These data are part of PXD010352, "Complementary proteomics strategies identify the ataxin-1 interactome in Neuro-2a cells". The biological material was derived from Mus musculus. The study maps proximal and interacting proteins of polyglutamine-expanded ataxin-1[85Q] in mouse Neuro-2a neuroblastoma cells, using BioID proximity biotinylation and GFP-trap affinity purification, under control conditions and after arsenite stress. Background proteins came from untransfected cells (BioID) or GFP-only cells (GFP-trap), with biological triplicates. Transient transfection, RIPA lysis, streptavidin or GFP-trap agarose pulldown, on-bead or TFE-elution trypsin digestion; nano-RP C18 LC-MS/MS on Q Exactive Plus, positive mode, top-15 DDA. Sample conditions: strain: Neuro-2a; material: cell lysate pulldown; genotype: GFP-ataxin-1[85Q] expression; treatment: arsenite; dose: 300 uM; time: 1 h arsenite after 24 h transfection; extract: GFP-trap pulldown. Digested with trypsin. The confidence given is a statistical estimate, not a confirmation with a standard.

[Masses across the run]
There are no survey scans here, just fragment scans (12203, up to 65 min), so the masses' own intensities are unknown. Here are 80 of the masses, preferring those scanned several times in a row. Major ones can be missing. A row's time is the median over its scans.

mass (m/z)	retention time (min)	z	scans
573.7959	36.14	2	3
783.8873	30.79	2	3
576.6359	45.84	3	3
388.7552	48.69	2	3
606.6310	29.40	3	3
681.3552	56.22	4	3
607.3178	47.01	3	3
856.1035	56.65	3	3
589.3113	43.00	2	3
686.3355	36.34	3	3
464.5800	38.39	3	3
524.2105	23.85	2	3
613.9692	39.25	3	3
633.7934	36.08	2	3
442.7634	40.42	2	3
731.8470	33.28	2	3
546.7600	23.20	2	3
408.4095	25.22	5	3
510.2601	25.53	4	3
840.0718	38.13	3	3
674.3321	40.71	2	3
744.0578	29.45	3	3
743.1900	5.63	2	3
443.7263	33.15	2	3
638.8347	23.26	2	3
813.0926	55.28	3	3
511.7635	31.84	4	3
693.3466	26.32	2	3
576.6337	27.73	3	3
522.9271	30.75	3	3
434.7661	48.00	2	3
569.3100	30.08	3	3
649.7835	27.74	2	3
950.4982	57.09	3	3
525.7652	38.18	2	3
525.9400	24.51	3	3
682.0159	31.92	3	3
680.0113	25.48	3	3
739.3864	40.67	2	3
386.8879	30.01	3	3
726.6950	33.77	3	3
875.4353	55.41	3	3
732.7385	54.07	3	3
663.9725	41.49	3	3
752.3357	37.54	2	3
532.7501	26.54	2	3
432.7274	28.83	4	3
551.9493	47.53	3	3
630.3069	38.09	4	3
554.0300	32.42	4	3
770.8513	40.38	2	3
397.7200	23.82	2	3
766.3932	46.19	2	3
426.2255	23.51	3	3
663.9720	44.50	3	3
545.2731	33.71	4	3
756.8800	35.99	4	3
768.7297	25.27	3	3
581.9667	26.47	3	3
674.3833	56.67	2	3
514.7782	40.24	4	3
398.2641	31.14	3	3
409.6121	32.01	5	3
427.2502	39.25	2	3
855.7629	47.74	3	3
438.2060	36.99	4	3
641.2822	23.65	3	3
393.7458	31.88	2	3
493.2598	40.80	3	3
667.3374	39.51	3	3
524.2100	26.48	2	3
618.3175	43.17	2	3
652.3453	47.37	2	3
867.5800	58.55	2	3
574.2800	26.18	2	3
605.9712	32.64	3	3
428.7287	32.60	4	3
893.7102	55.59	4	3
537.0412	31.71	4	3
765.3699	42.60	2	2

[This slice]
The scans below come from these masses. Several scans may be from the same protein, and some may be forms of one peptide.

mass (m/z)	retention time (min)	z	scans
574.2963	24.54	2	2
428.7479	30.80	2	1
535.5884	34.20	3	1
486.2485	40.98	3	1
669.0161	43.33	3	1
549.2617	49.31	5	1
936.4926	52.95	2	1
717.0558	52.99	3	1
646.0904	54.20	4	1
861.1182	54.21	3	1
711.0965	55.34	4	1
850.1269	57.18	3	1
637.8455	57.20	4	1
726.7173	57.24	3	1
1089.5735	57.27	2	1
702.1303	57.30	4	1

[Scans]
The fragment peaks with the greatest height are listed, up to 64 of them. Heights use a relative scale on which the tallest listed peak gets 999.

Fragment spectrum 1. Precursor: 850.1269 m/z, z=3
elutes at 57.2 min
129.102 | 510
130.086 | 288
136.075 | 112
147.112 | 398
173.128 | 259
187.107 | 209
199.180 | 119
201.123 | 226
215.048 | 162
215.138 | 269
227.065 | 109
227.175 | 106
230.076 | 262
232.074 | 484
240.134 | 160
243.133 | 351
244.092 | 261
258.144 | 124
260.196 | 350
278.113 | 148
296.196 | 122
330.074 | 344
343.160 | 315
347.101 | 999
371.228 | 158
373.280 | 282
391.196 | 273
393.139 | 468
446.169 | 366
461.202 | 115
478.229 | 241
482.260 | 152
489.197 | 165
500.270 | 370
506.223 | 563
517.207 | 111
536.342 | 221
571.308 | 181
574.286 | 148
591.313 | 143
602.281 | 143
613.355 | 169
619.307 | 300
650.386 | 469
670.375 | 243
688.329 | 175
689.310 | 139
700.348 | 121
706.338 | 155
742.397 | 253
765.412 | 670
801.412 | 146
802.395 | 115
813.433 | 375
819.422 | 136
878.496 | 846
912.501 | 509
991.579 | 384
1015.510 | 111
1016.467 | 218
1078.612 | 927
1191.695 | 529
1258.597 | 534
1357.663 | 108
First choice: IEKELEAVCQDVLSLLDNYLIK 0.99
Annotated peaks: {"129.102": "y1-H2O", "130.086": "y1-NH3", "136.075": "Y immonium", "147.112": "y1", "173.128": "int LS-CO", "199.180": "int LL-CO", "201.123": "int LS", "215.138": "a2", "227.175": "int LL", "230.076": "int DN", "232.074": "int CQ", "240.134": "int EK-H2O", "243.133": "b2", "244.092": "int QD", "258.144": "int EK", "260.196": "y2", "278.113": "int NY", "343.160": "int QDV", "347.101": "int CQD", "371.228": "b3", "373.280": "y3", "391.196": "int NYL", "393.139": "int DNY", "446.169": "int VCQD", "482.260": "b4-H2O", "500.270": "b4", "506.223": "int LDNY", "536.342": "y4", "613.355": "b5", "650.386": "y5", "742.397": "b6", "765.412": "y6", "813.433": "b7", "878.496": "y7", "912.501": "b8", "991.579": "y8", "1015.510": "b9", "1078.612": "y9", "1191.695": "y10", "1258.597": "b11", "1357.663": "b12"}

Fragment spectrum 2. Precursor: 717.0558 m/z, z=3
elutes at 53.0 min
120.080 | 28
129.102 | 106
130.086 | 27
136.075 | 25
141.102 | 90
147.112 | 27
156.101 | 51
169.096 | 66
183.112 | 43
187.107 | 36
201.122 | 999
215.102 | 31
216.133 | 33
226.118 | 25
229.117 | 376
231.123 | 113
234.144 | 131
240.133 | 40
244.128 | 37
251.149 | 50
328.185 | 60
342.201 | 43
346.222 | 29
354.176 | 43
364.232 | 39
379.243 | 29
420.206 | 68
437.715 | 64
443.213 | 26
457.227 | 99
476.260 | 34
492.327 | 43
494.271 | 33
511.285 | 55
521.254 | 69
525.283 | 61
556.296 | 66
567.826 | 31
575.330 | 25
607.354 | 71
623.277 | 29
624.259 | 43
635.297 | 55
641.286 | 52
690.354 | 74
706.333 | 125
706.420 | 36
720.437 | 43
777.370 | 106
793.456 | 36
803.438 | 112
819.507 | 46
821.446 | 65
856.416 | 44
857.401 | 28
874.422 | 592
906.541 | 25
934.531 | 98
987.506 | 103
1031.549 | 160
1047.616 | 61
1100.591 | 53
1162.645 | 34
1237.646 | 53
First choice: DILDVLDKHLIPAANTGESK 0.99
Annotated peaks: {"129.102": "y1-H2O", "130.086": "y1-NH3", "141.102": "int PA-CO", "147.112": "y1", "169.096": "int PA", "187.107": "int DV-CO", "201.122": "a2", "215.102": "int DV", "216.133": "y2-H2O", "229.117": "b2", "234.144": "y2", "240.133": "int PAA", "244.128": "int DK", "251.149": "int HL", "328.185": "int LDV", "342.201": "b3", "354.176": "int PAAN", "364.232": "int HLI", "379.243": "int KHL", "420.206": "y4", "437.715": "y9++", "443.213": "int DVLD", "457.227": "b4", "492.327": "int KHLI", "494.271": "int LDKH", "521.254": "y5", "525.283": "b9++", "556.296": "b5", "635.297": "y6", "706.333": "y7", "777.370": "y8", "856.416": "y9-H2O", "857.401": "y9-NH3", "874.422": "y9", "987.506": "y10", "1031.549": "b9-H2O", "1100.591": "y11", "1162.645": "b10", "1237.646": "y12"}

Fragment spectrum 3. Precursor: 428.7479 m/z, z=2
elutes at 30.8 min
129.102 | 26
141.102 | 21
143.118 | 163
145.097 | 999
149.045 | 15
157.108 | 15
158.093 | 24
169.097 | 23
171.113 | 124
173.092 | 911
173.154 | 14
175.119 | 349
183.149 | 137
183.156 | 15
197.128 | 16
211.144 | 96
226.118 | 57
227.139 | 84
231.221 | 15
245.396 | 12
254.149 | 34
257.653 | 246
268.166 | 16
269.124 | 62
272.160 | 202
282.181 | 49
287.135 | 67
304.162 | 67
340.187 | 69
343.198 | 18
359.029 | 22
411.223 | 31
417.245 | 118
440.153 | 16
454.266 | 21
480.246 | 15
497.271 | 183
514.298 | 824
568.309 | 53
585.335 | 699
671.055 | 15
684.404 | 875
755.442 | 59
First choice: TAVAPIER 0.99
Annotated peaks: {"141.102": "int AP-CO", "143.118": "int AV-CO", "145.097": "a2", "157.108": "y1-H2O", "158.093": "y1-NH3", "169.097": "int AP", "171.113": "int AV", "173.092": "b2", "175.119": "y1", "183.149": "int PI-CO", "211.144": "int PI", "254.149": "b3-H2O", "257.653": "y4++", "268.166": "int VAP", "272.160": "b3", "282.181": "int API", "287.135": "y2-NH3", "304.162": "y2", "340.187": "int PIE", "343.198": "b4", "411.223": "int APIE", "417.245": "y3", "497.271": "y4-NH3", "514.298": "y4", "568.309": "y5-NH3", "585.335": "y5", "684.404": "y6", "755.442": "y7"}

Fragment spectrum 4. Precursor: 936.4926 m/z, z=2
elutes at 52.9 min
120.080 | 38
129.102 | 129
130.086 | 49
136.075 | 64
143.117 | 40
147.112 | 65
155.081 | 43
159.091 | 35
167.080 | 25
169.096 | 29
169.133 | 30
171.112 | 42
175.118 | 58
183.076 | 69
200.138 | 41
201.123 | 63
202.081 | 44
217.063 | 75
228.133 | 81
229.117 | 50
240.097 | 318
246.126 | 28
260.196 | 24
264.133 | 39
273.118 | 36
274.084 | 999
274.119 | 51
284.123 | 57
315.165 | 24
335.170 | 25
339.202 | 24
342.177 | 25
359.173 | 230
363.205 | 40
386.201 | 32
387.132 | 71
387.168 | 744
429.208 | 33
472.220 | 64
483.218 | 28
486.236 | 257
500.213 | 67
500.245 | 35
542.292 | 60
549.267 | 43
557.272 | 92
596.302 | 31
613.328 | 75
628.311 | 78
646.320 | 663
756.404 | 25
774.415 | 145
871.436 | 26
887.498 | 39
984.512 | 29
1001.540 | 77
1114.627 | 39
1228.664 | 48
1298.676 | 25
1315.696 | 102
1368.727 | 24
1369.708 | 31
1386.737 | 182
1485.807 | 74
First choice: (+42.01)-ACGLVASNLNLKPGECLK 0.99
Annotated peaks: {"129.102": "y1-H2O", "130.086": "y1-NH3", "143.117": "int GL-CO", "147.112": "y1", "155.081": "int PG", "171.112": "int GL", "200.138": "int NL-CO", "202.081": "int SN", "217.063": "b2", "228.133": "int NL", "260.196": "y2", "273.118": "int ASN", "274.084": "b3", "274.119": "int CGL", "284.123": "int PGE", "315.165": "int SNL", "342.177": "int NLN", "359.173": "a4", "363.205": "y3", "386.201": "int ASNL", "387.132": "int PGEC", "387.168": "b4", "429.208": "int SNLN", "486.236": "b5", "500.213": "int PGECL", "549.267": "y5", "557.272": "b6", "628.311": "y6-H2O", "646.320": "y6", "756.404": "y7-H2O", "774.415": "y7", "871.436": "b9", "887.498": "y8", "984.512": "y9-NH3", "1001.540": "y9", "1114.627": "y10", "1228.664": "y11", "1298.676": "y12-NH3", "1315.696": "y12", "1368.727": "y13-H2O", "1369.708": "y13-NH3", "1386.737": "y13", "1485.807": "y14"}

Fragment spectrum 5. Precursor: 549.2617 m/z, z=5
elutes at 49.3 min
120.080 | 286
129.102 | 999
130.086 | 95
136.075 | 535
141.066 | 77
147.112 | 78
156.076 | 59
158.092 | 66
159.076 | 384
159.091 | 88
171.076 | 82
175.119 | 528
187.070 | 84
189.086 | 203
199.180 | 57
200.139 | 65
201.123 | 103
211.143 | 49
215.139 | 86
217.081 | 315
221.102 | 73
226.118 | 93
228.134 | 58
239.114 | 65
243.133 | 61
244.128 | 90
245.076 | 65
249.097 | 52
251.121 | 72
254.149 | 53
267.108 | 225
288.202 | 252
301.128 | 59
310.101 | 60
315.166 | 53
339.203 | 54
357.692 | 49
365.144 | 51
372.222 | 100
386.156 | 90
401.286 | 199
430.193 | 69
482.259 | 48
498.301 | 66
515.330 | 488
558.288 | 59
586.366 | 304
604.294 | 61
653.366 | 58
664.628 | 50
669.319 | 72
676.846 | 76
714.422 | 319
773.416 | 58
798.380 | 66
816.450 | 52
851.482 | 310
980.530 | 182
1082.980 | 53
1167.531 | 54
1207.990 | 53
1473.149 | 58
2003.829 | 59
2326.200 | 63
First choice: DAKDKLESEMEDAYHEHQANLLR 0.99
Annotated peaks: {"136.075": "Y immonium", "158.092": "y1-NH3", "159.076": "a2", "175.119": "y1", "187.070": "b2", "189.086": "int ES-CO", "200.139": "int AK", "215.139": "int LE-CO", "217.081": "int ES", "228.134": "int NL", "239.114": "int HE-CO", "243.133": "int LE", "244.128": "int KD", "245.076": "int ED", "249.097": "int HE-H2O", "267.108": "int HE", "288.202": "y2", "301.128": "int YH", "315.166": "b3", "372.222": "int KDK", "401.286": "y3", "430.193": "b4", "498.301": "y4-NH3", "515.330": "y4", "558.288": "b5", "586.366": "y5", "653.366": "b6-H2O", "714.422": "y6", "798.380": "y13++", "851.482": "y7", "980.530": "y8"}

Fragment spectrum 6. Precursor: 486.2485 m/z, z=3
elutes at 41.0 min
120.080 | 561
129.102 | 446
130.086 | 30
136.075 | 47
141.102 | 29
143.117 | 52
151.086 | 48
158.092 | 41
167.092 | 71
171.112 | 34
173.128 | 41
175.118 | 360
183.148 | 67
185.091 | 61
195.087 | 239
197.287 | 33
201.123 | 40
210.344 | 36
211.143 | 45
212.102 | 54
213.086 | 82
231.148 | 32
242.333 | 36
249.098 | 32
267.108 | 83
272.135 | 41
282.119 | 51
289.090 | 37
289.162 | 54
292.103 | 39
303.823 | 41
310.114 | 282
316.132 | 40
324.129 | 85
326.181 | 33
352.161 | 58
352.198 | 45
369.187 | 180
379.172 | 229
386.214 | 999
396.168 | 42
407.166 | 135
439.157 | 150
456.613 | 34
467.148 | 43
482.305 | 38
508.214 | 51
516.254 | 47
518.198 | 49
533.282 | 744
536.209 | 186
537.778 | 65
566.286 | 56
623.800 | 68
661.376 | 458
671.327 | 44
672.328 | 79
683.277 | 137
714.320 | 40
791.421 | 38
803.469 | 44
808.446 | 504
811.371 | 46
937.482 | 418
First choice: LPDGHEFKFPNR 0.99
Annotated peaks: {"120.080": "F immonium", "158.092": "y1-NH3", "167.092": "int GH-CO", "175.118": "y1", "183.148": "a2", "185.091": "int PD-CO", "195.087": "int GH", "211.143": "b2", "212.102": "int PN", "213.086": "int PD", "249.098": "int HE-H2O", "267.108": "int HE", "272.135": "y2-NH3", "289.162": "y2", "310.114": "int DGH", "324.129": "int GHE", "369.187": "y3-NH3", "386.214": "y3", "407.166": "int PDGH", "439.157": "int DGHE", "516.254": "y4-NH3", "533.282": "y4", "536.209": "int PDGHE", "537.778": "y8++", "566.286": "y9++", "623.800": "y10++", "661.376": "y5", "672.328": "y11++", "683.277": "int PDGHEF", "791.421": "y6-NH3", "808.446": "y6", "937.482": "y7"}

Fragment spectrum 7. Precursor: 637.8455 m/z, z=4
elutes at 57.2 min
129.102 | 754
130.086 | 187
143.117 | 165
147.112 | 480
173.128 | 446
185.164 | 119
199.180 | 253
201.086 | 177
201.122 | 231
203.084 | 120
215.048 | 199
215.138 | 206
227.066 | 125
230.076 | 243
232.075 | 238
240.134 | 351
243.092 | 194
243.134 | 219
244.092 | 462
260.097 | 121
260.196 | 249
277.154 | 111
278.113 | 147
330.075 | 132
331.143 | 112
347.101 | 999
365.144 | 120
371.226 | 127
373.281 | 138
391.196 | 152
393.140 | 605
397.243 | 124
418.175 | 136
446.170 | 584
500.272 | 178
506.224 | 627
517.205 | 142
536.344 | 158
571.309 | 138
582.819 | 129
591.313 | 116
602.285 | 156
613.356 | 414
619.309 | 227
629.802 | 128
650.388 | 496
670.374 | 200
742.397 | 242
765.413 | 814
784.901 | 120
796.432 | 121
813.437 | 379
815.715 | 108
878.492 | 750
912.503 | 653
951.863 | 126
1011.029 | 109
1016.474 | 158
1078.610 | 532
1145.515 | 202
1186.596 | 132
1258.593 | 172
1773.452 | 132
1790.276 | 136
The same neutral mass as scan 1, at another charge and at about the same time. Shared peaks include that scan's y1, y2, y3, y4, y5, y6, y7 and y9.
First choice: IEKELEAVCQDVLSLLDNYLIK 0.99
Annotated peaks: {"129.102": "y1-H2O", "130.086": "y1-NH3", "147.112": "y1", "215.138": "a2", "243.134": "b2", "260.196": "y2", "331.143": "int VCQ", "347.101": "int CQD", "371.226": "b3", "373.281": "y3", "391.196": "int NYL", "393.140": "int DNY", "446.170": "int VCQD", "500.272": "b4", "506.224": "int LDNY", "536.344": "y4", "613.356": "b5", "629.802": "b11++", "650.388": "y5", "742.397": "b6", "765.413": "y6", "813.437": "b7", "878.492": "y7", "912.503": "b8", "1078.610": "y9", "1258.593": "b11"}

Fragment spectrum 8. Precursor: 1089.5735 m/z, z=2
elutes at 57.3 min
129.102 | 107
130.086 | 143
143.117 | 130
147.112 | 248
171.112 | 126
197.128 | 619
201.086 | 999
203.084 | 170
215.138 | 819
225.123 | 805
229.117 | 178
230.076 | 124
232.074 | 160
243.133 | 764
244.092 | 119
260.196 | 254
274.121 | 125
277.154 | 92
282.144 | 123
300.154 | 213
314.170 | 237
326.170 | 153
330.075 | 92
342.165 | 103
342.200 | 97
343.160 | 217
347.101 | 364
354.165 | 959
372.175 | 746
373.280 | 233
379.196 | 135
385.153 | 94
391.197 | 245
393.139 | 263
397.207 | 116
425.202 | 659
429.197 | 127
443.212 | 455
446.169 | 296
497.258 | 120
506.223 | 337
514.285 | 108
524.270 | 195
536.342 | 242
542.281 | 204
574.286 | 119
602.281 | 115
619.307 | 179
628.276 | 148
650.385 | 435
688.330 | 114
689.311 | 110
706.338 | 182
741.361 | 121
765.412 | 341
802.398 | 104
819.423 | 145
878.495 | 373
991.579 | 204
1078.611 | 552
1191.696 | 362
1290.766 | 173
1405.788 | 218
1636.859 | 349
Compared with scan 7, the neutral mass is about 370.22 Da lighter. Shared peaks include scan 7's y1, y2, y3, y4, y5, y6, y7 and y9. Moved by the same mass: that scan's b5 to 243.133 (b2 here), b6 to 372.175 (b3 here), b7 to 443.212 (b4 here), b8 to 542.281 (b5 here).
First choice: ELEAVCQDVLSLLDNYLIK 0.99
Annotated peaks: {"129.102": "y1-H2O", "130.086": "y1-NH3", "143.117": "int AV-CO", "147.112": "y1", "171.112": "int AV", "201.086": "int EA", "203.084": "int VC", "215.138": "a2", "225.123": "b2-H2O", "229.117": "int LD", "230.076": "int DN", "232.074": "int CQ", "243.133": "b2", "244.092": "int QD", "260.196": "y2", "274.121": "int AVC", "277.154": "int YL", "282.144": "int EAV-H2O", "300.154": "int EAV", "314.170": "int LEA", "342.200": "int LLD", "343.160": "int QDV", "347.101": "int CQD", "354.165": "b3-H2O", "372.175": "b3", "373.280": "y3", "391.197": "int NYL", "393.139": "int DNY", "425.202": "b4-H2O", "443.212": "b4", "446.169": "int VCQD", "506.223": "int LDNY", "514.285": "a5", "524.270": "b5-H2O", "536.342": "y4", "542.281": "b5", "650.385": "y5", "765.412": "y6", "878.495": "y7", "991.579": "y8", "1078.611": "y9", "1191.696": "y10", "1290.766": "y11", "1405.788": "y12", "1636.859": "y14"}

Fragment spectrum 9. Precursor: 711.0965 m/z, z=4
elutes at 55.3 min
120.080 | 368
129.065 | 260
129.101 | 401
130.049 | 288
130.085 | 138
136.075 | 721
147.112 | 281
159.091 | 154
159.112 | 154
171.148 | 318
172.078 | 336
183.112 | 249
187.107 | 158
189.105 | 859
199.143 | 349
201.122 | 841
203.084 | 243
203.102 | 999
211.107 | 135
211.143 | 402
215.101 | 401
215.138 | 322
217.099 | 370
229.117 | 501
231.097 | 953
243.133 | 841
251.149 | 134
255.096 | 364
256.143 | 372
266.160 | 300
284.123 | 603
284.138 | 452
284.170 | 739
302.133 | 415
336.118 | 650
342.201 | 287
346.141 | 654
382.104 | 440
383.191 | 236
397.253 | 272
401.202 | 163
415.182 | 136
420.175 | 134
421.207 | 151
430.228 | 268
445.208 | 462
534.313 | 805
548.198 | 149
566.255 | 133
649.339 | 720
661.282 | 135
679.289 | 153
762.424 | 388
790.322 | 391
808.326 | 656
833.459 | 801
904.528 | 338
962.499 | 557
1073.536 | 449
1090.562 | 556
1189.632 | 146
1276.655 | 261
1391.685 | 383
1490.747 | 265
First choice: TEYGDLEVCIEVVDSVQEAIDHIHK 0.99
Annotated peaks: {"129.101": "y1-H2O", "130.085": "y1-NH3", "136.075": "Y immonium", "147.112": "y1", "159.112": "int SV-CO", "171.148": "int VV-CO", "187.107": "int SV", "189.105": "int CI-CO", "199.143": "int VV", "201.122": "int DL-CO", "203.084": "int VC", "203.102": "a2", "215.101": "int VD", "215.138": "int LE-CO", "217.099": "int CI", "229.117": "int DL", "231.097": "b2", "243.133": "int LE", "251.149": "int HI", "266.160": "y2-H2O", "284.123": "int VDS-H2O", "284.170": "y2", "302.133": "int VDS", "336.118": "int YGD", "342.201": "int LEV", "346.141": "int CIE", "397.253": "y3", "401.202": "int VVDS", "415.182": "int GDLE", "445.208": "int LEVC", "534.313": "y4", "548.198": "b5-H2O", "649.339": "y5", "661.282": "b6-H2O", "679.289": "b6", "762.424": "y6", "790.322": "b7-H2O", "808.326": "b7", "833.459": "y7", "962.499": "y8", "1073.536": "y9-NH3", "1090.562": "y9", "1189.632": "y10", "1276.655": "y11", "1391.685": "y12", "1490.747": "y13"}

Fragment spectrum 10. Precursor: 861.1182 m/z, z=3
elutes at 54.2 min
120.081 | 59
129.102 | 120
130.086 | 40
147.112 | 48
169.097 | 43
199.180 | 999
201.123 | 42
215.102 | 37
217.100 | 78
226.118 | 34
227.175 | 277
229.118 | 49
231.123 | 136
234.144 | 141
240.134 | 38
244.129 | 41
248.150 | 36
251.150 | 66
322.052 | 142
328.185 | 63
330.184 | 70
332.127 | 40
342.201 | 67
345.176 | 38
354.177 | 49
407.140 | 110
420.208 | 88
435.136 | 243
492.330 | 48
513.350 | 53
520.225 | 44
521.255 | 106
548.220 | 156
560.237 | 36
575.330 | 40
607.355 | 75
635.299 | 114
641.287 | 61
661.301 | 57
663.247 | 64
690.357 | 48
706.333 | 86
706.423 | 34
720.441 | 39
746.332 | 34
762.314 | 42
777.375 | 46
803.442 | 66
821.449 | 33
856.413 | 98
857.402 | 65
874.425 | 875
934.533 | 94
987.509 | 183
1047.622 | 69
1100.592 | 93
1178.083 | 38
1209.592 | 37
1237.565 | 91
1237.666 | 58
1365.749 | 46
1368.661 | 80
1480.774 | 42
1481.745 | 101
Against scan 2, this peptide measures about 432.19 Da heavier. Recurring here: that scan's y4, y5, y6, y7, y8, y9, y10 and y11. Moved by the same mass: that scan's b2 to 661.301 (b6 here).
First choice: LICCDILDVLDKHLIPAANTGESK 0.99
Annotated peaks: {"129.102": "y1-H2O", "130.086": "y1-NH3", "147.112": "y1", "169.097": "int PA", "199.180": "a2", "201.123": "int DI-CO", "215.102": "int DV", "217.100": "int IC", "227.175": "b2", "229.118": "int DI", "234.144": "y2", "240.134": "int PAA", "244.129": "int DK", "251.150": "int HL", "322.052": "int CCD", "328.185": "int LDV", "330.184": "b3", "332.127": "int CDI", "342.201": "int DIL", "345.176": "y3-H2O", "354.177": "int PAAN", "420.208": "y4", "435.136": "int ICCD", "492.330": "int KHLI", "520.225": "a5", "521.255": "y5", "548.220": "b5", "635.299": "y6", "661.301": "b6", "706.333": "y7", "777.375": "y8", "856.413": "y9-H2O", "857.402": "y9-NH3", "874.425": "y9", "987.509": "y10", "1100.592": "y11", "1178.083": "y22++", "1365.749": "y13", "1480.774": "y14", "1481.745": "b13"}

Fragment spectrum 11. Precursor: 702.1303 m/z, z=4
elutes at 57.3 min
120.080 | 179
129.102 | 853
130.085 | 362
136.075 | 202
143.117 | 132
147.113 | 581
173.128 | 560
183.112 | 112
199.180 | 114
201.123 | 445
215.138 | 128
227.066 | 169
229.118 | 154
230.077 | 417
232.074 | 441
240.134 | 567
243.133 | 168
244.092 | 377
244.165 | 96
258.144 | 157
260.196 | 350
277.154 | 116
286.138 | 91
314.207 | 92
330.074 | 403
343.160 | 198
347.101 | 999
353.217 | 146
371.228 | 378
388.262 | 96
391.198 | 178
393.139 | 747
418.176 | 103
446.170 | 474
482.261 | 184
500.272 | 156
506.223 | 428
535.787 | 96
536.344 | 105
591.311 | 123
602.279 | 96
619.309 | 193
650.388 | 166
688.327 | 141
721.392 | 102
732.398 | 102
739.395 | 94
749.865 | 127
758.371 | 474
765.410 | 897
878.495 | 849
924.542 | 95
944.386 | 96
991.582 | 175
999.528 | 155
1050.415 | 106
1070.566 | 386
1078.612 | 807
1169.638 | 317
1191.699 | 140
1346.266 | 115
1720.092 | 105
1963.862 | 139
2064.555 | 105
Against scan 1, the neutral mass is about 257.13 Da heavier. The peaks in common include that scan's y2, y4, y5, y6, y7, y8, y9 and y10. Shifted by that mass: scan 1's b2 to 500.272 (b4 here), b6 to 999.528 (b8 here), b7 to 1070.566 (b9 here), b8 to 1169.638 (b10 here).
First choice: EKIEKELEAVCQDVLSLLDNYLIK 0.99
Annotated peaks: {"129.102": "y1-H2O", "130.085": "y1-NH3", "136.075": "Y immonium", "147.113": "y1", "173.128": "int LS-CO", "183.112": "int LS-H2O", "201.123": "int LS", "215.138": "int IE-CO", "229.118": "int LD", "230.077": "int DN", "232.074": "int CQ", "240.134": "b2-H2O", "243.133": "int IE", "244.092": "int QD", "258.144": "b2", "260.196": "y2", "277.154": "int YL", "314.207": "int LSL", "343.160": "int QDV", "347.101": "int CQD", "353.217": "b3-H2O", "371.228": "b3", "391.198": "int NYL", "393.139": "int DNY", "446.170": "int VCQD", "482.261": "b4-H2O", "500.272": "b4", "506.223": "int LDNY", "535.787": "b9++", "536.344": "y4", "650.388": "y5", "739.395": "b6-H2O", "749.865": "b13-NH3++", "758.371": "b13++", "765.410": "y6", "878.495": "y7", "991.582": "y8", "999.528": "b8", "1070.566": "b9", "1078.612": "y9", "1169.638": "b10", "1191.699": "y10"}

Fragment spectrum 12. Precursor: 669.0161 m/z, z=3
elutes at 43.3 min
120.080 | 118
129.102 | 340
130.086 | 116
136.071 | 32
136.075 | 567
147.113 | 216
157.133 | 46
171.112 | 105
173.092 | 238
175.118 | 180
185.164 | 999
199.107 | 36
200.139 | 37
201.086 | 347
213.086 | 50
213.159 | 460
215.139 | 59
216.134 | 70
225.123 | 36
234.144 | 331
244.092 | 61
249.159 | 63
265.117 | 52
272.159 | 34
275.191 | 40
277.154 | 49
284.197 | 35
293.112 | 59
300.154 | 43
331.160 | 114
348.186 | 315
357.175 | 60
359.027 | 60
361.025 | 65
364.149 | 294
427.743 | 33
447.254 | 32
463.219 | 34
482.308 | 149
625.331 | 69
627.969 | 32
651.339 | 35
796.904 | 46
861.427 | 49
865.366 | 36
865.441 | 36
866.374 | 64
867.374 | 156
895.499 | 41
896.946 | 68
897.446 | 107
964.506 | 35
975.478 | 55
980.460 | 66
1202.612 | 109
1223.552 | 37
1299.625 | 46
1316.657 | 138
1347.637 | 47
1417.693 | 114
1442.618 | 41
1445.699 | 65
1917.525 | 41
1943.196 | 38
First choice: IVAEYLNGAVREENVNSK 0.99
Annotated peaks: {"129.102": "y1-H2O", "130.086": "y1-NH3", "136.075": "Y immonium", "147.113": "y1", "171.112": "int VA", "173.092": "int AE-CO", "185.164": "a2", "201.086": "int AE", "213.159": "b2", "216.134": "y2-H2O", "234.144": "y2", "244.092": "int EN", "249.159": "int YL-CO", "265.117": "int EY-CO", "277.154": "int YL", "284.197": "b3", "293.112": "int EY", "300.154": "int VAE", "331.160": "y3-NH3", "348.186": "y3", "364.149": "int AEY", "447.254": "y4", "463.219": "int VAEY", "796.904": "y14++", "861.427": "y15++", "896.946": "y16++", "897.446": "y16++ iso1", "975.478": "y8", "1202.612": "y11", "1299.625": "y12-NH3", "1316.657": "y12"}

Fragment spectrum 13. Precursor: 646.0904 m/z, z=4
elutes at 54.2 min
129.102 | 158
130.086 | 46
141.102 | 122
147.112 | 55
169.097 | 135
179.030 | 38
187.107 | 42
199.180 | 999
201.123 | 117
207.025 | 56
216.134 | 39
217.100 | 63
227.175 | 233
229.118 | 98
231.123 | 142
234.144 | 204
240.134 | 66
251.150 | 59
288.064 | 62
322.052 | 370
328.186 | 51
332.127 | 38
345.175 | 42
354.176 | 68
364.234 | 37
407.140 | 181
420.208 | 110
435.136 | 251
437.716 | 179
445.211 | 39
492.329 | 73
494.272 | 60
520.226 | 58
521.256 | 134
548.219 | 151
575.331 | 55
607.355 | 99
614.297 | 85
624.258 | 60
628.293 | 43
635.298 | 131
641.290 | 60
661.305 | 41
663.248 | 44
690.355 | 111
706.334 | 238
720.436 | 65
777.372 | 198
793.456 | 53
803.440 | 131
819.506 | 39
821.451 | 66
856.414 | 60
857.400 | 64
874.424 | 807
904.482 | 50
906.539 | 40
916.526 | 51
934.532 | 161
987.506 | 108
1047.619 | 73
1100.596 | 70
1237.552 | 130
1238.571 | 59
The same neutral mass as scan 10, at another charge and at about the same time. Shared peaks include scan 10's y4, y5, y6, y7, y8, y9, y10 and y11.
First choice: LICCDILDVLDKHLIPAANTGESK 0.99
Annotated peaks: {"129.102": "y1-H2O", "130.086": "y1-NH3", "141.102": "int PA-CO", "147.112": "y1", "169.097": "int PA", "179.030": "int CC-CO", "199.180": "a2", "201.123": "int DI-CO", "207.025": "int CC", "216.134": "y2-H2O", "217.100": "int IC", "227.175": "b2", "229.118": "int DI", "234.144": "y2", "240.134": "int PAA", "251.150": "int HL", "322.052": "int CCD", "328.186": "int LDV", "332.127": "int CDI", "345.175": "y3-H2O", "354.176": "int PAAN", "364.234": "int HLI", "420.208": "y4", "435.136": "int ICCD", "437.716": "y9++", "445.211": "int CDIL", "492.329": "int KHLI", "494.272": "int LDKH", "520.226": "a5", "521.256": "y5", "548.219": "b5", "635.298": "y6", "661.305": "b6", "706.334": "y7", "777.372": "y8", "856.414": "y9-H2O", "857.400": "y9-NH3", "874.424": "y9", "904.482": "y17++", "987.506": "y10", "1100.596": "y11"}

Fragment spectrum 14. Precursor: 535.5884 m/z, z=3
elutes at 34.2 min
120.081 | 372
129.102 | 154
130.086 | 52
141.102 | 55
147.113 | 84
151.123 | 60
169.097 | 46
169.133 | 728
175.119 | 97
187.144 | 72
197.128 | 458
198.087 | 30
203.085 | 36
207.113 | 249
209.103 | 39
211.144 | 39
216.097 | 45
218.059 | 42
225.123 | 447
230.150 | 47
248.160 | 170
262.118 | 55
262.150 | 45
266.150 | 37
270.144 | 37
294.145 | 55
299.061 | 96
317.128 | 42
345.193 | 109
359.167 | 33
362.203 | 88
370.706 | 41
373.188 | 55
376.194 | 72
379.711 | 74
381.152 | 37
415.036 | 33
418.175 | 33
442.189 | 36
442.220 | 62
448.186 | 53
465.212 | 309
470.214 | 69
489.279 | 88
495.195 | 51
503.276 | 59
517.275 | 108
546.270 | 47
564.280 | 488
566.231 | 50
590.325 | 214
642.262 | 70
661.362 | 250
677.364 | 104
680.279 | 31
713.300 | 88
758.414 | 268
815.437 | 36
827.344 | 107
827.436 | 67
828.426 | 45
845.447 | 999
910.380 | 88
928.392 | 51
First choice: FNAHGDANTIVCNTK 0.99
Annotated peaks: {"120.081": "F immonium", "129.102": "y1-H2O", "130.086": "y1-NH3", "147.113": "y1", "230.150": "y2-H2O", "248.160": "y2", "262.118": "b2", "317.128": "int VCN", "362.203": "y3", "381.152": "int AHGD", "418.175": "int VCNT", "442.220": "a4", "448.186": "y4-NH3", "465.212": "y4", "470.214": "b4", "546.270": "y5-H2O", "564.280": "y5", "642.262": "b6", "677.364": "y6", "713.300": "b7", "827.344": "b8", "910.380": "b9-H2O", "928.392": "b9"}

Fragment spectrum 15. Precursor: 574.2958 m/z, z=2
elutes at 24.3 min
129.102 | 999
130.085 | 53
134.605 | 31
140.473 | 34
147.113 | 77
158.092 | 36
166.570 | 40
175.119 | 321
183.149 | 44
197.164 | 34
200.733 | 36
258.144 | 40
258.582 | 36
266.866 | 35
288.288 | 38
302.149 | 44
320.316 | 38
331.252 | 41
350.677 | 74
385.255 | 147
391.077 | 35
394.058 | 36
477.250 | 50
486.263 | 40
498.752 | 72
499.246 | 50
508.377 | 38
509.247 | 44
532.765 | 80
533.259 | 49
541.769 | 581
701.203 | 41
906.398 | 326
First choice: unknown

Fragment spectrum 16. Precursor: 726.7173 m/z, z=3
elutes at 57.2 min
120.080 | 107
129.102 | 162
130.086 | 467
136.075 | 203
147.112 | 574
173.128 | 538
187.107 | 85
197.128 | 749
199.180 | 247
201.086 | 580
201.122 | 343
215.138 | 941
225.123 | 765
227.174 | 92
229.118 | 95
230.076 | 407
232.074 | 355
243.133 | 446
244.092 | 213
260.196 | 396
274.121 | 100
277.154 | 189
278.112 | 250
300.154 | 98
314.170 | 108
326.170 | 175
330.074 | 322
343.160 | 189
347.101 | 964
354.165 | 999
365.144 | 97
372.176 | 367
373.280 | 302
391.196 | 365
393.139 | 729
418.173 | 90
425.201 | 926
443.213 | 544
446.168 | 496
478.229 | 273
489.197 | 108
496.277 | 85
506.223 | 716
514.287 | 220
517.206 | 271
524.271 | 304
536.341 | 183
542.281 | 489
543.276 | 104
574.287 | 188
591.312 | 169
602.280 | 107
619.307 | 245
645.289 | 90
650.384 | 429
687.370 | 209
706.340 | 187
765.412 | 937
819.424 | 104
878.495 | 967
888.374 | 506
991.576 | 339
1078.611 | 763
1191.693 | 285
The same neutral mass as scan 8, in a different charge state and at about the same time. Recurring here: that scan's y3, y4, y5, y6, y7, y8, y9 and y10.
First choice: ELEAVCQDVLSLLDNYLIK 0.99
Annotated peaks: {"129.102": "y1-H2O", "130.086": "y1-NH3", "136.075": "Y immonium", "147.112": "y1", "173.128": "int LS-CO", "199.180": "int LL-CO", "201.086": "int EA", "201.122": "int LS", "215.138": "a2", "225.123": "b2-H2O", "227.174": "int LL", "229.118": "int LD", "230.076": "int DN", "232.074": "int CQ", "243.133": "b2", "244.092": "int QD", "260.196": "y2", "274.121": "int AVC", "277.154": "int YL", "278.112": "int NY", "300.154": "int EAV", "314.170": "int LEA", "343.160": "int QDV", "347.101": "int CQD", "354.165": "b3-H2O", "372.176": "b3", "373.280": "y3", "391.196": "int NYL", "393.139": "int DNY", "425.201": "b4-H2O", "443.213": "b4", "446.168": "int VCQD", "506.223": "int LDNY", "514.287": "a5", "524.271": "b5-H2O", "536.341": "y4", "542.281": "b5", "645.289": "b6", "650.384": "y5", "765.412": "y6", "878.495": "y7", "888.374": "b8", "991.576": "y8", "1078.611": "y9", "1191.693": "y10"}

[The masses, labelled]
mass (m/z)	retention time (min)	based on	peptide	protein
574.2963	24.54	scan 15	unknown	-
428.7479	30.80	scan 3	TAVAPIER	Slc25a4 (or a close relative)
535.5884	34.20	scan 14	FNAHGDANTIVCNTK	Lgals1
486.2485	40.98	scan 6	LPDGHEFKFPNR	Lgals1
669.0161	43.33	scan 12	IVAEYLNGAVREENVNSK	Mrpl43
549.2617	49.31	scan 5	DAKDKLESEMEDAYHEHQANLLR	Sfpq
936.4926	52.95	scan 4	(+42.01)-ACGLVASNLNLKPGECLK	Lgals1
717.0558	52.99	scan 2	DILDVLDKHLIPAANTGESK	Ywhae
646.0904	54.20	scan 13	LICCDILDVLDKHLIPAANTGESK	Ywhae
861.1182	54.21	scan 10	LICCDILDVLDKHLIPAANTGESK	Ywhae
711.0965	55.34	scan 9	TEYGDLEVCIEVVDSVQEAIDHIHK	Aldh18a1
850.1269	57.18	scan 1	IEKELEAVCQDVLSLLDNYLIK	Ywhag
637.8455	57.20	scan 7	IEKELEAVCQDVLSLLDNYLIK	Ywhag
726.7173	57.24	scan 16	ELEAVCQDVLSLLDNYLIK	Ywhag
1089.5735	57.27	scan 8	ELEAVCQDVLSLLDNYLIK	Ywhag
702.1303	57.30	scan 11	EKIEKELEAVCQDVLSLLDNYLIK	Ywhag

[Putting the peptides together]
- Scans 1, 7, 8, 11 and 16: 3 peptides of 14-3-3 protein gamma (Ywhag, P61982). These scans cover residues 87-110 of its 247 residues.
- Scans 2, 10 and 13: 2 peptides of 14-3-3 protein epsilon (Ywhae, P62259). These scans cover residues 95-118 of its 255 residues.
- Scans 4, 6 and 14: 3 peptides of Galectin-1 (Lgals1, P16045). These scans cover residues 2-19, 50-64 and 101-112 of its 135 residues.